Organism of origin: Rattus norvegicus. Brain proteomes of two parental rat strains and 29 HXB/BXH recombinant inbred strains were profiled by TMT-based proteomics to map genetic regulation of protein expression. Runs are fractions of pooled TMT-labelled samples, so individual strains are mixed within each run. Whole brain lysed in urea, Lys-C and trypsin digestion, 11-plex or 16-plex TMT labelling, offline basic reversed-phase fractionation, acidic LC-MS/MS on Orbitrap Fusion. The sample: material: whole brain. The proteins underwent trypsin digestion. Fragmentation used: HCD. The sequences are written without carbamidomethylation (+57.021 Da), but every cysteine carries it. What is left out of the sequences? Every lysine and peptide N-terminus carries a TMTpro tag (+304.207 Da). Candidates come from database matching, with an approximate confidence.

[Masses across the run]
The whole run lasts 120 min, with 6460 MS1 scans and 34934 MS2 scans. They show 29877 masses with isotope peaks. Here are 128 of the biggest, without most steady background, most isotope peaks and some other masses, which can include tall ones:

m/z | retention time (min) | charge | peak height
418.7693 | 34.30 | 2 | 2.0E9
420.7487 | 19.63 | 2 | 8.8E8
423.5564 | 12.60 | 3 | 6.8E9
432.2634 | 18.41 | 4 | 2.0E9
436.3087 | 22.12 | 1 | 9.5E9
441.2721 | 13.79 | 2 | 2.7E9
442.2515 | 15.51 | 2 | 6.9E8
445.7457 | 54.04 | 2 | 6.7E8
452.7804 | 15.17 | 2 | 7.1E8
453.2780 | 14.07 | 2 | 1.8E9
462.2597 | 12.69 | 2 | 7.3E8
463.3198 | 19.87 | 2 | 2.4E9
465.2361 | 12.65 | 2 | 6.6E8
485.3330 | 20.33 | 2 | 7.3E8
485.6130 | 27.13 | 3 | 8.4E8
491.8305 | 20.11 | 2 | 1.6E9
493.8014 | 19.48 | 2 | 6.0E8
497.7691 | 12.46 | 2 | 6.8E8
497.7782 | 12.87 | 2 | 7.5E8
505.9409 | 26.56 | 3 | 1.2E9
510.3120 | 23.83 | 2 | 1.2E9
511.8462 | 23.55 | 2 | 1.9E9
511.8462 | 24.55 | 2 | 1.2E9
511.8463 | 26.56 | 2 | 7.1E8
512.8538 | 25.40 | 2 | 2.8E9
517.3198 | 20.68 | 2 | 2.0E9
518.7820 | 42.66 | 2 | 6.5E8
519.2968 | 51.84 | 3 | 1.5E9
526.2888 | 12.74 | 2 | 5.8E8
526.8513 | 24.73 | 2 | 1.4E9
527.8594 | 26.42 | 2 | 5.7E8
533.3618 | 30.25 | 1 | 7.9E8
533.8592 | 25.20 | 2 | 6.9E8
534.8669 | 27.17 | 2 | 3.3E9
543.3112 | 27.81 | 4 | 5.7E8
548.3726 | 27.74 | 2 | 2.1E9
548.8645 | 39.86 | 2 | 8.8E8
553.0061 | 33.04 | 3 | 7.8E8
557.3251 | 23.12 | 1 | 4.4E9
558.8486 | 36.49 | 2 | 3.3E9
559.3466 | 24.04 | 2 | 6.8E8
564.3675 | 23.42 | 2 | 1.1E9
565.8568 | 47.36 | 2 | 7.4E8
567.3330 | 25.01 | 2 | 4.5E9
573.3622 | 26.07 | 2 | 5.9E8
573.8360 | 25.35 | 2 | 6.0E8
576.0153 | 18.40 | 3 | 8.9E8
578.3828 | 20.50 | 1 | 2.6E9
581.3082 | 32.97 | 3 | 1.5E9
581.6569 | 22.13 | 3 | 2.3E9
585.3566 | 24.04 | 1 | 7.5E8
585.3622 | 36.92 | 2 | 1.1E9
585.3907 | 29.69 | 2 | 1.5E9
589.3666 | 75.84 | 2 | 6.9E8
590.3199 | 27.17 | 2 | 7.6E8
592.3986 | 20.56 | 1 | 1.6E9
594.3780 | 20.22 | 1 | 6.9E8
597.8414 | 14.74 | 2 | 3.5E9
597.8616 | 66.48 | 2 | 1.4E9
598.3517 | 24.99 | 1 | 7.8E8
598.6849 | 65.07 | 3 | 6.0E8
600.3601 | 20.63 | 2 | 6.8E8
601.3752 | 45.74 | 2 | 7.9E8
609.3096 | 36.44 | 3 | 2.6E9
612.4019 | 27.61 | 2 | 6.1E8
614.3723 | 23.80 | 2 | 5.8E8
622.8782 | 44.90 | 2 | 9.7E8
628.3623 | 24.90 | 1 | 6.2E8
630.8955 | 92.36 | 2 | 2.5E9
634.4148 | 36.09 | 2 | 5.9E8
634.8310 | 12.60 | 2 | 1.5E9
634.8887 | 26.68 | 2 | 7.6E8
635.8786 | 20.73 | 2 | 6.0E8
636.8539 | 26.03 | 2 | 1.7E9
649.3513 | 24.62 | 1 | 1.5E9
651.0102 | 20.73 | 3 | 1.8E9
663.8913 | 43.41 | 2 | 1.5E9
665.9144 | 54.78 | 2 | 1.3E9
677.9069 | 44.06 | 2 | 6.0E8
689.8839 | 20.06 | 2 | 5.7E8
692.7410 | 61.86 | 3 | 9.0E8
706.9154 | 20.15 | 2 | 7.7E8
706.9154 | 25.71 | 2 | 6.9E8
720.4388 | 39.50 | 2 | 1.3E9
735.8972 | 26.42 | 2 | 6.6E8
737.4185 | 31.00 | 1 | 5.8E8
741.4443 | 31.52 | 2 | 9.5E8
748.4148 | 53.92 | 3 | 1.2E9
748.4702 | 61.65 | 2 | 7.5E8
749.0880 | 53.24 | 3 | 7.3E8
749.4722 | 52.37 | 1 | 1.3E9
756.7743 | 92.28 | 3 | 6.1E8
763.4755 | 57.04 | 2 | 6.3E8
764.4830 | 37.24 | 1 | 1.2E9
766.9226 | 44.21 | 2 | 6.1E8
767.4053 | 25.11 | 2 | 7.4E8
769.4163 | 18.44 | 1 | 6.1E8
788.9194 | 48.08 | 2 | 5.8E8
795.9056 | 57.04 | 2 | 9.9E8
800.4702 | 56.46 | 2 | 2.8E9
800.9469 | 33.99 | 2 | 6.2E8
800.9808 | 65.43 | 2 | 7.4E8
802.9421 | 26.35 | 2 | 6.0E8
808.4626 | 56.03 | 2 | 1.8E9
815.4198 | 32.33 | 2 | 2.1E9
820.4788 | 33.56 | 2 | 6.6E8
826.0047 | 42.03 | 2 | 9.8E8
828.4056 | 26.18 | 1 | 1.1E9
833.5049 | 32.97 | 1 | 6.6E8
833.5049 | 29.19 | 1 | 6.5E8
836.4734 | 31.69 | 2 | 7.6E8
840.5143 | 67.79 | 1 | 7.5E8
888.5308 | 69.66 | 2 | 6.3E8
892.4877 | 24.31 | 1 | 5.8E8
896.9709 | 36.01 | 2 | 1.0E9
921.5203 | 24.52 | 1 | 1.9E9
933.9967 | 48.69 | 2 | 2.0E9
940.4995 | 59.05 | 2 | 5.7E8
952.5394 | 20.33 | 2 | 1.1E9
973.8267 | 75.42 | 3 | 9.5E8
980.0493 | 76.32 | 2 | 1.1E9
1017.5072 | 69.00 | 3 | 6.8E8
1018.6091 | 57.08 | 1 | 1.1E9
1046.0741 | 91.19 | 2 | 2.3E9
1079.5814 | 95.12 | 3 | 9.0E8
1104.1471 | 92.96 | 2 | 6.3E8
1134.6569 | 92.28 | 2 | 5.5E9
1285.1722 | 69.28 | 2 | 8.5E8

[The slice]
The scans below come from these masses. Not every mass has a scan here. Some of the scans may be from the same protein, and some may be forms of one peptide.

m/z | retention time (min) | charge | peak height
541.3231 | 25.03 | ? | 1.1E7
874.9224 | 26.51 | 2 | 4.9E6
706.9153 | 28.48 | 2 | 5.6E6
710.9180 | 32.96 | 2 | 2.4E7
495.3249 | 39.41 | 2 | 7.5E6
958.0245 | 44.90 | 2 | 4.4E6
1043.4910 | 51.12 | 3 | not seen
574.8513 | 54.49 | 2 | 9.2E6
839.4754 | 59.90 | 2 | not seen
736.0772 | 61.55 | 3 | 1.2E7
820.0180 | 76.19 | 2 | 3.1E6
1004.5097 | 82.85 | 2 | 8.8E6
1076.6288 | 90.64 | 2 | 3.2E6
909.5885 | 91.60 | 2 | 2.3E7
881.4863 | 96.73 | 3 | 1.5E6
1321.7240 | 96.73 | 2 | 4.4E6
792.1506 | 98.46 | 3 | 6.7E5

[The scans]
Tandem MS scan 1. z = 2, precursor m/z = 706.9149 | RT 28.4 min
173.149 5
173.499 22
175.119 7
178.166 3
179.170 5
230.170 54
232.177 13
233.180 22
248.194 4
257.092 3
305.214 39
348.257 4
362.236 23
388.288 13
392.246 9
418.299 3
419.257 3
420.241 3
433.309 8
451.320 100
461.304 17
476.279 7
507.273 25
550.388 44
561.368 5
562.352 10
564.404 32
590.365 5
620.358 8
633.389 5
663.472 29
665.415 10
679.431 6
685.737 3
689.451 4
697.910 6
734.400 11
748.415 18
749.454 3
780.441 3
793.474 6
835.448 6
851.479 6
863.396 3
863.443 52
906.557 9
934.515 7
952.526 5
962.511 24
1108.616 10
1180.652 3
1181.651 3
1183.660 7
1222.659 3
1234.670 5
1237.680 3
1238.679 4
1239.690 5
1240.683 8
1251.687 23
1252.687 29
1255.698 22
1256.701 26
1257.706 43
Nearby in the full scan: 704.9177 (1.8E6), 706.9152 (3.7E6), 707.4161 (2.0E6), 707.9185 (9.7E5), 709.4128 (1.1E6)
Peptide matches:
1) SDLNEVK (98%)
From: NGFI-A-binding protein 1 (Nab1, Q62722)
Annotated peaks:
whole tag: 305.214
b1: 392.246
y1-18: 433.309
y1: 451.320
b2: 507.273
y2: 550.388
b3: 620.358
y3: 679.431
parent-18^2+: 697.910
b4: 734.400
y4: 793.474
a5: 835.448
b5: 863.443
y5: 906.557
a6: 934.515
b6: 962.511

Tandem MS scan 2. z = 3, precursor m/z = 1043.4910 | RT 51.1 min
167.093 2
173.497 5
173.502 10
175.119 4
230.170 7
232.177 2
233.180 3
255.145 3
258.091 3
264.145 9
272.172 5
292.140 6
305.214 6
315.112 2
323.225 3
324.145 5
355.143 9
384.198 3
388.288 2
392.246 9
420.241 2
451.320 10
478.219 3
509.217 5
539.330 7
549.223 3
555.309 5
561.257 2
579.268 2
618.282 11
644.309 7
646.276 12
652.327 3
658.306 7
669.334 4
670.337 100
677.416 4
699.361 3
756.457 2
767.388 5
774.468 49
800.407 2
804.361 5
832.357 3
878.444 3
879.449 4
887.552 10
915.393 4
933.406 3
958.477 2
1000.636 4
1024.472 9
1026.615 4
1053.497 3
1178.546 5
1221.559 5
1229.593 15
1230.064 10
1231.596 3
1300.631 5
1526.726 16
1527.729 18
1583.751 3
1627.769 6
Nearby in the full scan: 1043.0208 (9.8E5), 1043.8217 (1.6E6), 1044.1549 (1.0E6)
Peptide matches:
1) SYDPPCPGHWTPEAPSSGTTCPGLPR (99%)
From: Nucleolar protein 3 (Nol3, Q62881)
Annotated peaks:
y1: 175.119
y2-17: 255.145
internal PC: 258.091
y2: 272.172
internal PGH: 292.140
whole tag: 305.214
internal CPG: 315.112
internal HW: 324.145
internal PPC: 355.143
b1: 392.246
internal PGHW: 478.219
internal PPCPG: 509.217
y5: 539.330
internal PCPGH: 549.223
b2: 555.309
internal PGHWT: 579.268
internal PPCPGH: 646.276
b3-18: 652.327
b9^2+: 658.306
b3: 670.337
y6: 699.361
b4: 767.388
y7: 800.407
y9: 958.477
b6: 1024.472
b8: 1178.546
y23-17^2+: 1221.559
y12: 1229.593
y23^2+: 1230.064
y13: 1300.631
y15: 1526.726
y15 iso1: 1527.729
y16: 1627.769

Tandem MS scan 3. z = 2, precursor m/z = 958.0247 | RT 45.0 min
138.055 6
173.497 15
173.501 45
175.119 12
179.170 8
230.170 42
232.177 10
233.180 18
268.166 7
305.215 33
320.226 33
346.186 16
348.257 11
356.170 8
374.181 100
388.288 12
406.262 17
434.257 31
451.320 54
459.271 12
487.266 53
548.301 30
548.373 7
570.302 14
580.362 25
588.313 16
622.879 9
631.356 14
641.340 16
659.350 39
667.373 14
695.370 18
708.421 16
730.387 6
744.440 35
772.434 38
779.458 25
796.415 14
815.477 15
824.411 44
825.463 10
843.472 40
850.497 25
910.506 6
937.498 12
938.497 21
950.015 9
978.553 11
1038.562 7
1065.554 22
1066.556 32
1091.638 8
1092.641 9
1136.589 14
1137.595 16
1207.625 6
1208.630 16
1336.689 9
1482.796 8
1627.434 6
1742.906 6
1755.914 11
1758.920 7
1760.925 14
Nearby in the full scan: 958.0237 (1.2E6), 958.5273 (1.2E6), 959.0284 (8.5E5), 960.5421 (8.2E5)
Peptide matches:
1) ENFELQAAQEK (99%)
From: Ankyrin repeat domain-containing protein 17 (Ankrd17, A0A8I6AAR9)
Annotated peaks:
whole tag: 305.215
a1: 406.262
b1: 434.257
y1: 451.320
b2: 548.301
y2: 580.362
a3: 667.373
b3: 695.370
y3: 708.421
y4: 779.458
a4: 796.415
b4: 824.411
y5: 850.497
b5: 937.498
y6: 978.553
b6: 1065.554
y7: 1091.638
y7 iso1: 1092.641
b7: 1136.589
b7 iso1: 1137.595
b8: 1207.625

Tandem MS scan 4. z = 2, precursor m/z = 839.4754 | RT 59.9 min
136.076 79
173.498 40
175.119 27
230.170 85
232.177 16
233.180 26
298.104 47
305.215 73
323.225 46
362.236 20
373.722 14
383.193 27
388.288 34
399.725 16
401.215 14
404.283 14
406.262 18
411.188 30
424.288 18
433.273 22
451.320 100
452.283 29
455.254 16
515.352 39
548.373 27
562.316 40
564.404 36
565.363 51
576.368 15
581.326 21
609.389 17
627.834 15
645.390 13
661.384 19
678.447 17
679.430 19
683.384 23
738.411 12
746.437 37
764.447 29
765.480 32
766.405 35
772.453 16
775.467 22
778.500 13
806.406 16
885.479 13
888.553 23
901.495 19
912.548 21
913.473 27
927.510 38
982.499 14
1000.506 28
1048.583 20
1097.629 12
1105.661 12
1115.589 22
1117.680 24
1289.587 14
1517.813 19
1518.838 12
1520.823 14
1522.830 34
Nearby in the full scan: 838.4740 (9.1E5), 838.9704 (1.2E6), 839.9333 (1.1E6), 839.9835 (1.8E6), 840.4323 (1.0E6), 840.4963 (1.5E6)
Peptide matches:
1) FEGQFSINK (99%)
From: Endoplasmic reticulum-Golgi intermediate compartment protein (Ergic1, A0ABK0LBR7)
Annotated peaks:
whole tag: 305.215
a1: 424.288
y1: 451.320
b1: 452.283
y2: 565.363
b2: 581.326
y3: 678.447
a4: 738.411
y4: 765.480
b4: 766.405
a5: 885.479
y5: 912.548
b5: 913.473
b6-18: 982.499
b6: 1000.506
y7: 1097.629

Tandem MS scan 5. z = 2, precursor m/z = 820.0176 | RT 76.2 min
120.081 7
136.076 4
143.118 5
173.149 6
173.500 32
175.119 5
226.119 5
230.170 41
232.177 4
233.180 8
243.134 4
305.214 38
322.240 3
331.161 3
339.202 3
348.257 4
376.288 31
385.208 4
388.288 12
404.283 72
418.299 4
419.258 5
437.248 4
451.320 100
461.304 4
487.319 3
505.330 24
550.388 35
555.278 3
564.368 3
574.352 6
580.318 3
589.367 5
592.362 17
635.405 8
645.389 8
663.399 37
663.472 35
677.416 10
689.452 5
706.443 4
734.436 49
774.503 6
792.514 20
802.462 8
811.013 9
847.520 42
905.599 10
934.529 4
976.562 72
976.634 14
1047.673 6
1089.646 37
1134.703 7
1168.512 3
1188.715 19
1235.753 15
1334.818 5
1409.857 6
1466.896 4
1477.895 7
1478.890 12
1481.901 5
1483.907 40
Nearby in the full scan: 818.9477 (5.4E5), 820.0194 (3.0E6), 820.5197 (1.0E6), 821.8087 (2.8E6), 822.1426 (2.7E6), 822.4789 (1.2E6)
Peptide matches:
1) VTSAALELVK (99%)
From: Phospholipid transfer protein (Pltp, E9PSP1)
Annotated peaks:
internal LE: 243.134
whole tag: 305.214
internal TSAA: 331.161
a1: 376.288
internal AALE: 385.208
b1: 404.283
y1: 451.320
b2-18: 487.319
b2: 505.330
y2: 550.388
a3: 564.368
b3-18: 574.352
b3: 592.362
a4: 635.405
b4-18: 645.389
b4: 663.399
y3: 663.472
a5: 706.443
b5: 734.436
y4-18: 774.503
y4: 792.514
parent-18^2+: 811.013
b6: 847.520
y5: 905.599
b7: 976.562
y6: 976.634
y7: 1047.673
b8: 1089.646
y8: 1134.703
b9: 1188.715
y9: 1235.753

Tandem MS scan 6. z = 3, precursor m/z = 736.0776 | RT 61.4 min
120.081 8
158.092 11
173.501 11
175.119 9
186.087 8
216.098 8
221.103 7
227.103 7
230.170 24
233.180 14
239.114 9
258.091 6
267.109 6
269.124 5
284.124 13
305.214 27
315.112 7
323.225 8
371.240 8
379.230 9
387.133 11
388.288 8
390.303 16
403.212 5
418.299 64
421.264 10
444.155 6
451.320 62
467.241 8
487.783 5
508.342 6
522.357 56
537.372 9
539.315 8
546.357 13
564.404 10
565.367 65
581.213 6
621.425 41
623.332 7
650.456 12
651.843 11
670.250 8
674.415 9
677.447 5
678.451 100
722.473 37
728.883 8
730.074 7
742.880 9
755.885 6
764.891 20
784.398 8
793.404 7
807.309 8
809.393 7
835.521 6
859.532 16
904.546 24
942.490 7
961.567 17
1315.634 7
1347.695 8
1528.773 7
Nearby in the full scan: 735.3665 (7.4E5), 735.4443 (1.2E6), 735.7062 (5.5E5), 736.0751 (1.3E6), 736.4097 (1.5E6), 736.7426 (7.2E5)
Peptide matches:
1) LFLPEGPCEHTVAK (99%)
From: SKI2 subunit of superkiller complex (Skic2, A0ABK0KVJ4)
Annotated peaks:
F immonium: 120.081
internal HT-18: 221.103
internal PE: 227.103
internal HT: 239.114
internal PC: 258.091
internal EH: 267.109
internal PEG: 284.124
whole tag: 305.214
internal GPC: 315.112
internal PCE: 387.133
a1: 390.303
b1: 418.299
y5-18^2+: 421.264
internal EGPC: 444.155
y1: 451.320
y2: 522.357
a2: 537.372
b2: 565.367
y3: 621.425
y8^2+: 623.332
a3: 650.456
y9^2+: 651.843
internal PEGPCE: 670.250
b3: 678.451
y4: 722.473
parent-18^3+: 730.074
b10^2+: 742.880
y11-18^2+: 755.885
y11^2+: 764.891
b11-18^2+: 784.398
b11^2+: 793.404
y5: 859.532
b5: 904.546
b6: 961.567
b9: 1347.695
y11: 1528.773

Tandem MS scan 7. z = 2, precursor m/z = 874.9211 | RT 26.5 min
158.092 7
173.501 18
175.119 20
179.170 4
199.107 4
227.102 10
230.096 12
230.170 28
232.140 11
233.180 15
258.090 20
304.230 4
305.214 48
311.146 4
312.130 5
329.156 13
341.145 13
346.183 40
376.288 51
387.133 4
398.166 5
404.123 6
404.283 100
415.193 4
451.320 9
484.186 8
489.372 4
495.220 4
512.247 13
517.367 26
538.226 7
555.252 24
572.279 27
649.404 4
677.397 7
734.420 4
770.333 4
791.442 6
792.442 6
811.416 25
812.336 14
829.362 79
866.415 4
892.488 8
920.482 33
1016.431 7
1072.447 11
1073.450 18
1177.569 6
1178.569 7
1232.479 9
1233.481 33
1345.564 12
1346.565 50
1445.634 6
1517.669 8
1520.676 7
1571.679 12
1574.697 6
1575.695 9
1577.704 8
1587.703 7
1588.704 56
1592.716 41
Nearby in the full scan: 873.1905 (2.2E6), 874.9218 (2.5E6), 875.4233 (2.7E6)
Peptide matches:
1) VLCGGEPCPENGR (99%)
From: Membrane-associated guanylate kinase, WW and PDZ domain-containing protein 2 (Magi2, O88382)
Annotated peaks:
y1-17: 158.092
y1: 175.119
internal EP-28: 199.107
internal EP: 227.102
internal PC-28: 230.096
y2: 232.140
internal PC: 258.090
whole tag: 305.214
y3-17: 329.156
internal PEN: 341.145
y3: 346.183
a1: 376.288
internal EPC: 387.133
internal PENG: 398.166
internal CGGE: 404.123
b1: 404.283
internal EPCP: 484.186
a2: 489.372
b2: 517.367
y5-17: 555.252
y5: 572.279
a3: 649.404
b3: 677.397
b4: 734.420
b5: 791.442
b5 iso1: 792.442
y7-17: 812.336
y7: 829.362
parent-17^2+: 866.415
a6: 892.488
b6: 920.482
y10: 1072.447
b8: 1177.569
b8 iso1: 1178.569
y11: 1232.479
y12: 1345.564

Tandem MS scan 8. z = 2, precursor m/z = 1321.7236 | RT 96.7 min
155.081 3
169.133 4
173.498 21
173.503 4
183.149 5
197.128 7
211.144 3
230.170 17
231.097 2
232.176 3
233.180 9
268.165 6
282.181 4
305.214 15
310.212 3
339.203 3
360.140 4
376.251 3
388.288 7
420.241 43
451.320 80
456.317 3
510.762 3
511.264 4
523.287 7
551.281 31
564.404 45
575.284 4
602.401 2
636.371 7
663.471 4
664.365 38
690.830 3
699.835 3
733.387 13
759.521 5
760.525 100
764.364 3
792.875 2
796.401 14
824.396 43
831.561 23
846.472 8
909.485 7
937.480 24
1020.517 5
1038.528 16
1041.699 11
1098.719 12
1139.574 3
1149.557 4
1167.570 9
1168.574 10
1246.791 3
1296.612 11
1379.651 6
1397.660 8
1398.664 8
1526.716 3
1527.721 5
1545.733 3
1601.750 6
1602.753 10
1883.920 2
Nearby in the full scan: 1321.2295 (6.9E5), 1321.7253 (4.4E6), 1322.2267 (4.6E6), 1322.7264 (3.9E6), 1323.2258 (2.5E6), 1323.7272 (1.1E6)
Peptide matches:
1) DMLCITEETFGPLAPVIK (99%)
From: Succinate-semialdehyde dehydrogenase, mitochondrial (Aldh5a1, A0ABK0LYL6)
Annotated peaks:
internal GP: 155.081
internal PV-28: 169.133
internal PL-28: 183.149
internal PV: 197.128
internal PL: 211.144
internal TE: 231.097
internal GPL: 268.165
internal PLA: 282.181
whole tag: 305.214
internal PVI: 310.212
internal GPLA: 339.203
internal TEE: 360.140
b1: 420.241
y1: 451.320
a2: 523.287
b2: 551.281
y2: 564.404
a3: 636.371
y3: 663.471
b3: 664.365
y4: 760.525
a4: 796.401
b4: 824.396
y5: 831.561
a5: 909.485
b5: 937.480
b6-18: 1020.517
b6: 1038.528
y7: 1041.699
y8: 1098.719
a7: 1139.574
b7-18: 1149.557
b7: 1167.570
b7 iso1: 1168.574
b8: 1296.612
b9-18: 1379.651
b9: 1397.660
b9 iso1: 1398.664
b10-18: 1526.716
b10-18 iso1: 1527.721
b11: 1601.750
b11 iso1: 1602.753

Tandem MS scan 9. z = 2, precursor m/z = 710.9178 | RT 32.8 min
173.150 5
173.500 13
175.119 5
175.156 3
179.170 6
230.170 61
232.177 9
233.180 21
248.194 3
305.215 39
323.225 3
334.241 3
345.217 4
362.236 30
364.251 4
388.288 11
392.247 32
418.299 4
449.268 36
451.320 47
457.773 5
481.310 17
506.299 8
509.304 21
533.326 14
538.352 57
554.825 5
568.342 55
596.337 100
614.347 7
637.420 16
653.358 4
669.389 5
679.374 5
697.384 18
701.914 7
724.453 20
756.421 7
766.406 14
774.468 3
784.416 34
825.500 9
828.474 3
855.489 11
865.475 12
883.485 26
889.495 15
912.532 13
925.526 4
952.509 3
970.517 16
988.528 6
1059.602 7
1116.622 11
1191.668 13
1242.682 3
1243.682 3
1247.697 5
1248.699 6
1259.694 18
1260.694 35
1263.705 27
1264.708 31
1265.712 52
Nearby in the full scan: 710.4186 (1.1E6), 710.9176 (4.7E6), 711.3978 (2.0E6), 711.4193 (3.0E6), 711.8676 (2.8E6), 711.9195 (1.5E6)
Peptide matches:
1) GFSTSVSK (99%)
From: Phenylalanine--tRNA ligase alpha subunit (Farsa, Q505J8)
Annotated peaks:
whole tag: 305.215
a1: 334.241
b1: 362.236
y1: 451.320
a2: 481.310
b2: 509.304
y2: 538.352
a3: 568.342
b3: 596.337
y3: 637.420
a4: 669.389
b4-18: 679.374
b4: 697.384
parent-18^2+: 701.914
y4: 724.453
a5: 756.421
b5-18: 766.406
b5: 784.416
y5: 825.500
a6: 855.489
b6-18: 865.475
b6: 883.485
y6: 912.532
b7-18: 952.509
b7: 970.517
y7: 1059.602

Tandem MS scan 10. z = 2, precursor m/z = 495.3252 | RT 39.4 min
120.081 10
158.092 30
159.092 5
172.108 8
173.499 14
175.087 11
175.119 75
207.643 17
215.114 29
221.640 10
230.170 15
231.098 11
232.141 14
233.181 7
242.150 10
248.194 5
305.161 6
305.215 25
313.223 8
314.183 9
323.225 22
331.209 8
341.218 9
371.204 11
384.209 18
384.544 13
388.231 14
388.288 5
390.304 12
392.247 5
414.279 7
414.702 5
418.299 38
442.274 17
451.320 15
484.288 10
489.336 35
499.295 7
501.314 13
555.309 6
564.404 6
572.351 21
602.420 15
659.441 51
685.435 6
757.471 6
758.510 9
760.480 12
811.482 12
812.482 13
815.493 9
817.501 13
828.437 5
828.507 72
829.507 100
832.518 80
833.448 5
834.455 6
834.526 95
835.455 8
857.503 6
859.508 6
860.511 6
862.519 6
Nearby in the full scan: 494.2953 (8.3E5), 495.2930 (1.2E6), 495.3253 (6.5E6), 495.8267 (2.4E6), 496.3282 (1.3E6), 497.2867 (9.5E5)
Peptide matches:
1) LALGVGR (99%)
From: NIF3-like protein 1 (Nif3l1, Q4V7D6)
Annotated peaks:
y1-17: 158.092
y1: 175.119
y2-17: 215.114
y2: 232.141
internal ALG: 242.150
whole tag: 305.215
y3-17: 314.183
y3: 331.209
internal ALGV: 341.218
y4-17: 371.204
y4: 388.231
a1: 390.304
b1: 418.299
y5-17: 484.288
b2: 489.336
y5: 501.314
y6: 572.351
b3: 602.420
b4: 659.441
b5: 758.510

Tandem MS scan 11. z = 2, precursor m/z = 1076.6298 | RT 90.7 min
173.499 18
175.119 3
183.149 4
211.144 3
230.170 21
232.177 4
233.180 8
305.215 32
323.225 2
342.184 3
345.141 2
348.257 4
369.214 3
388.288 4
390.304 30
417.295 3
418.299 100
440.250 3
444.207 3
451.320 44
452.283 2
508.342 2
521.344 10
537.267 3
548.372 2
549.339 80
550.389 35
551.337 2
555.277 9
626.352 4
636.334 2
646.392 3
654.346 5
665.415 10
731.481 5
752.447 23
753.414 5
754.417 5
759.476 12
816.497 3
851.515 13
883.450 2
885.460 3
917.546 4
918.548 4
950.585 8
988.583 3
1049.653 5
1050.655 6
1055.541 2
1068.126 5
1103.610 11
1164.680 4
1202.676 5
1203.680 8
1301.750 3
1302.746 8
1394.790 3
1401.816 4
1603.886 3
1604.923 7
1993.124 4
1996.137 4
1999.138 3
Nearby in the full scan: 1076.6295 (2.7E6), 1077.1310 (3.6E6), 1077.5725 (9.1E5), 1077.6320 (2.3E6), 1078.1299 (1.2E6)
Peptide matches:
1) LMPLGTADVVVSDVK (99%)
From: Multivesicular body subunit 12A (Mvb12a, Q6P777)
Annotated peaks:
internal PL-28: 183.149
internal PL: 211.144
whole tag: 305.215
internal MPL: 342.184
internal GTAD: 345.141
internal PLGT: 369.214
a1: 390.304
b1: 418.299
internal PLGTA: 440.250
y1: 451.320
a2: 521.344
b2: 549.339
y2: 550.389
internal PLGTAD: 555.277
b3: 646.392
y3: 665.415
a4: 731.481
y4: 752.447
b4: 759.476
b5: 816.497
y5: 851.515
b6: 917.546
b6 iso1: 918.548
y6: 950.585
b7: 988.583
y7: 1049.653
y7 iso1: 1050.655
parent-17^2+: 1068.126
b8: 1103.610
y8: 1164.680
b9: 1202.676
b10: 1301.750

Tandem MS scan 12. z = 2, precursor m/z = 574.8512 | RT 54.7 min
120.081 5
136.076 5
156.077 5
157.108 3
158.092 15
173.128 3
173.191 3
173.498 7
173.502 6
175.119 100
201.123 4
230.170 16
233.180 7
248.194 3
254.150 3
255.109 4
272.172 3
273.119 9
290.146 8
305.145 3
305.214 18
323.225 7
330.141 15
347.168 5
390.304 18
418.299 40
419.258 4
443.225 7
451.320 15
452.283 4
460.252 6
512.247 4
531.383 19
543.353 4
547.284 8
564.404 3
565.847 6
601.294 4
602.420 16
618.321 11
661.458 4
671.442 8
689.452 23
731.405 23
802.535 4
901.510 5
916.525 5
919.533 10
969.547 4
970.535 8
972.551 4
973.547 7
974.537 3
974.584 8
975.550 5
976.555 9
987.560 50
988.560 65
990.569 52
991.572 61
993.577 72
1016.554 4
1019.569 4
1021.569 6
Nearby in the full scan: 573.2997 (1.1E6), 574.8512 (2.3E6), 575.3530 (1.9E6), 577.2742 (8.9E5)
Peptide matches:
1) ILASLGDR (99%)
From: Ankyrin repeat and sterile alpha motif domain-containing protein 1B (Anks1b, P0C6S7)
Annotated peaks:
y1-18: 157.108
y1-17: 158.092
internal SL-28: 173.128
y1: 175.119
internal SL: 201.123
y2-17: 273.119
y2: 290.146
whole tag: 305.214
y3-17: 330.141
y3: 347.168
a1: 390.304
b1: 418.299
y4-17: 443.225
y4: 460.252
b2: 531.383
y5: 547.284
parent-18^2+: 565.847
y6-17: 601.294
b3: 602.420
y6: 618.321
a4: 661.458
b4-18: 671.442
b4: 689.452
y7: 731.405
b5: 802.535
b7: 974.584

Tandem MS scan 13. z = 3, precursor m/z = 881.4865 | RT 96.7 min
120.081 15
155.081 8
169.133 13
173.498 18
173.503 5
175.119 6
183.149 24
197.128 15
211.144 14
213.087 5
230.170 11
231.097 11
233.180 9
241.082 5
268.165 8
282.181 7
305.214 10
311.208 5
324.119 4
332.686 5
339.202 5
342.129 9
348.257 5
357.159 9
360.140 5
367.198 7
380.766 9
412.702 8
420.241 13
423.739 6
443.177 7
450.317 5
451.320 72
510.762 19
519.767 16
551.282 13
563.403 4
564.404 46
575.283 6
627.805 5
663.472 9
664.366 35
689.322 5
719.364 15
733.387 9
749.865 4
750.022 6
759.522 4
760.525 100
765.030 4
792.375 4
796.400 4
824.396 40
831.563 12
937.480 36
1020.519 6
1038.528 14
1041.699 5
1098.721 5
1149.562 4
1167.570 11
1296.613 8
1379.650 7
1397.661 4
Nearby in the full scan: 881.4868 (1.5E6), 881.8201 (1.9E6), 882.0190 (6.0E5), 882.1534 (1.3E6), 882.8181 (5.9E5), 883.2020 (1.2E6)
Same neutral mass as scan 8, at another charge and at about the same time. The peaks in common include that scan's b9, y1, y2, y3, y4, y5, y7 and y8.
Peptide matches:
1) DMLCITEETFGPLAPVIK (99%)
From: Succinate-semialdehyde dehydrogenase, mitochondrial (Aldh5a1, A0ABK0LYL6)
Annotated peaks:
F immonium: 120.081
internal GP: 155.081
internal PV-28: 169.133
internal PL-28: 183.149
internal PV: 197.128
internal PL: 211.144
internal TE-18: 213.087
internal TE: 231.097
internal GPL: 268.165
internal PLA: 282.181
whole tag: 305.214
internal GPLA: 339.202
internal TEE-18: 342.129
internal TEE: 360.140
y4^2+: 380.766
b1: 420.241
y1: 451.320
b2: 551.282
y2: 564.404
y3: 663.472
b3: 664.366
y4: 760.525
a4: 796.400
b4: 824.396
y5: 831.563
b5: 937.480
b6-18: 1020.519
b6: 1038.528
y7: 1041.699
y8: 1098.721
b7-18: 1149.562
b7: 1167.570
b8: 1296.613
b9-18: 1379.650
b9: 1397.661

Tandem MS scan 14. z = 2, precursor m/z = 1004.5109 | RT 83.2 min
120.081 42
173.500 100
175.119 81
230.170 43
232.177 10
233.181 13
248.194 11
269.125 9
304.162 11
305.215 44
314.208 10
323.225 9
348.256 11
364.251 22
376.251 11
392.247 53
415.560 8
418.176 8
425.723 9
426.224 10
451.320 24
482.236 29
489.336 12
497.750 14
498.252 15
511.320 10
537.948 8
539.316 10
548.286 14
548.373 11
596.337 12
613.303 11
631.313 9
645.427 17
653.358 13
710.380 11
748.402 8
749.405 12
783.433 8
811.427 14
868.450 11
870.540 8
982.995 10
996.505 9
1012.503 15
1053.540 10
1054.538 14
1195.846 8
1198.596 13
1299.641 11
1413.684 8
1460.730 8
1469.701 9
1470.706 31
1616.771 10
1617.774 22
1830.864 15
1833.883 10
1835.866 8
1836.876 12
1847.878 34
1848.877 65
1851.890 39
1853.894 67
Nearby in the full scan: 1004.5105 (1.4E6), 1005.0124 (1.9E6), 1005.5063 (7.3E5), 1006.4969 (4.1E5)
Peptide matches:
1) SFGGGTGSGFTSLLMER (99%)
From: Tubulin alpha-1A chain (Tuba1a, P68370) (or a close relative)
Annotated peaks:
F immonium: 120.081
y1: 175.119
y2: 304.162
whole tag: 305.215
internal SLL: 314.208
a1: 364.251
b1: 392.247
y3-17: 418.176
a2: 511.320
b2: 539.316
y4: 548.286
b3: 596.337
b4: 653.358
b5: 710.380
y6: 748.402
a6: 783.433
b6: 811.427
b7: 868.450
b9: 1012.503
y9: 1053.540
b13: 1460.730
y15: 1469.701
y16: 1616.771

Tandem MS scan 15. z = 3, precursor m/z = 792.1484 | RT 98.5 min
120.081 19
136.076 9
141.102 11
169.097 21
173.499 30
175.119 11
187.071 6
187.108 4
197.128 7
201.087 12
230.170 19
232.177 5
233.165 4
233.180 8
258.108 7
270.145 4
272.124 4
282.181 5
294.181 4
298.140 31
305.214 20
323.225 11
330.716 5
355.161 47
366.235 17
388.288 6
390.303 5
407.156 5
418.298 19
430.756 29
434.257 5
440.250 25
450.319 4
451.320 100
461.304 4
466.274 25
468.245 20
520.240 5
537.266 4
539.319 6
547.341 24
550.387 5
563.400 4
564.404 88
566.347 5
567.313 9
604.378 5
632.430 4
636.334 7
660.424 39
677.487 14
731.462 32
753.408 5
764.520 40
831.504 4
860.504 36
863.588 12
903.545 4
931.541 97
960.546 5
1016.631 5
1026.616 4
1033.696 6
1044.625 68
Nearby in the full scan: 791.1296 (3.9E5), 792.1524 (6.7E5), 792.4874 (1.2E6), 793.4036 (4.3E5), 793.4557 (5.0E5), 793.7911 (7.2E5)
Peptide matches:
1) IEIAEAIPAEGLVSILK (90%)
From: Consortin, connexin sorting protein (Cnst, A0A8I5ZKG8)
Annotated peaks:
internal PA-28: 141.102
internal PA: 169.097
internal EG: 187.071
internal VS: 187.108
internal AE: 201.087
internal AEG: 258.108
internal AEA: 272.124
internal AIP: 282.181
internal PAE: 298.140
whole tag: 305.214
internal PAEG: 355.161
a1: 390.303
b1: 418.298
y1: 451.320
internal PAEGL: 468.245
b2: 547.341
y2: 564.404
internal PAEGLV: 567.313
a3: 632.430
b3: 660.424
y3: 677.487
b4: 731.462
y4: 764.520
b5: 860.504
y5: 863.588
a6: 903.545
b6: 931.541
a7: 1016.631
b7-18: 1026.616
y7: 1033.696
b7: 1044.625

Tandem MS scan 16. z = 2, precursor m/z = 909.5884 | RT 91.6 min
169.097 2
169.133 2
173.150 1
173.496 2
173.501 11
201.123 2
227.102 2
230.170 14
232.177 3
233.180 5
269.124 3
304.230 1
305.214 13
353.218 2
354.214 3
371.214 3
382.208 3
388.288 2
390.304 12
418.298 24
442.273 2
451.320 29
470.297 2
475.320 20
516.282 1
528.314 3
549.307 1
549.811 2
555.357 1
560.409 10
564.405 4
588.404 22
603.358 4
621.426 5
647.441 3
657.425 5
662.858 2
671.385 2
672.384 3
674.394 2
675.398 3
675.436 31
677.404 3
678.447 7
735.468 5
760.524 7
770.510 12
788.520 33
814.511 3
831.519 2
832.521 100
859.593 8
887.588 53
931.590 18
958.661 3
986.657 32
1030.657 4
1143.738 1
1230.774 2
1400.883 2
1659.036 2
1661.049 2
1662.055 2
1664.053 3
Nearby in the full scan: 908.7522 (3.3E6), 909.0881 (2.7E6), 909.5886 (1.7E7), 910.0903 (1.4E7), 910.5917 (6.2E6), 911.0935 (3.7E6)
Peptide matches:
1) LGLSLVVPGGGIK (99%)
From: Gamma-soluble NSF attachment protein (Napg, A6IXL2)
Annotated peaks:
internal LS: 201.123
internal PGGG: 269.124
whole tag: 305.214
internal VVPG: 353.218
internal PGGGI: 382.208
a1: 390.304
b1: 418.298
y1: 451.320
b2: 475.320
a3: 560.409
y2: 564.405
b3: 588.404
y3: 621.426
a4: 647.441
b4-18: 657.425
b4: 675.436
y4: 678.447
y5: 735.468
a5: 760.524
b5-18: 770.510
b5: 788.520
y6: 832.521
a6: 859.593
b6: 887.588
y7: 931.590
a7: 958.661
b7: 986.657
y8: 1030.657
y9: 1143.738
y10: 1230.774
y12: 1400.883

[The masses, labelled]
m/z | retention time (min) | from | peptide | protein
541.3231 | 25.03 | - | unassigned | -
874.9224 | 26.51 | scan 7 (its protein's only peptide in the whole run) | VLCGGEPCPENGR | Magi2 (rests on one peptide)
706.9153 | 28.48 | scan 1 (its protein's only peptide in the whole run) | SDLNEVK | Nab1 (rests on one peptide)
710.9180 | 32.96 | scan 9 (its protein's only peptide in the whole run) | GFSTSVSK | Farsa (rests on one peptide)
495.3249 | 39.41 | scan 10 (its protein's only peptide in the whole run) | LALGVGR | Nif3l1 (rests on one peptide)
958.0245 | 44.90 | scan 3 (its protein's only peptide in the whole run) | ENFELQAAQEK | Ankrd17 (rests on one peptide)
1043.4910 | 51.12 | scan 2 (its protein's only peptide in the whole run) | SYDPPCPGHWTPEAPSSGTTCPGLPR | Nol3 (rests on one peptide)
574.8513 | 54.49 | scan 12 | ILASLGDR | Anks1b
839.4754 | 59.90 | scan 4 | FEGQFSINK | Ergic1
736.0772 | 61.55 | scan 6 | LFLPEGPCEHTVAK | Skic2
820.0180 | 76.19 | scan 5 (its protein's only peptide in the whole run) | VTSAALELVK | Pltp (rests on one peptide)
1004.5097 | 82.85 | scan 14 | SFGGGTGSGFTSLLMER | Tuba1a (or a close relative)
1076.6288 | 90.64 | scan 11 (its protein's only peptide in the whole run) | LMPLGTADVVVSDVK | Mvb12a (rests on one peptide)
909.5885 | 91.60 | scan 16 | LGLSLVVPGGGIK | Napg
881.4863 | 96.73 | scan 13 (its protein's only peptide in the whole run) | DMLCITEETFGPLAPVIK | Aldh5a1 (rests on one peptide)
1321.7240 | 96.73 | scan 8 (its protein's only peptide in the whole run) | DMLCITEETFGPLAPVIK | Aldh5a1 (rests on one peptide)
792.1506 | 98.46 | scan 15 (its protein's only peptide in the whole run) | IEIAEAIPAEGLVSILK | Cnst (rests on one peptide)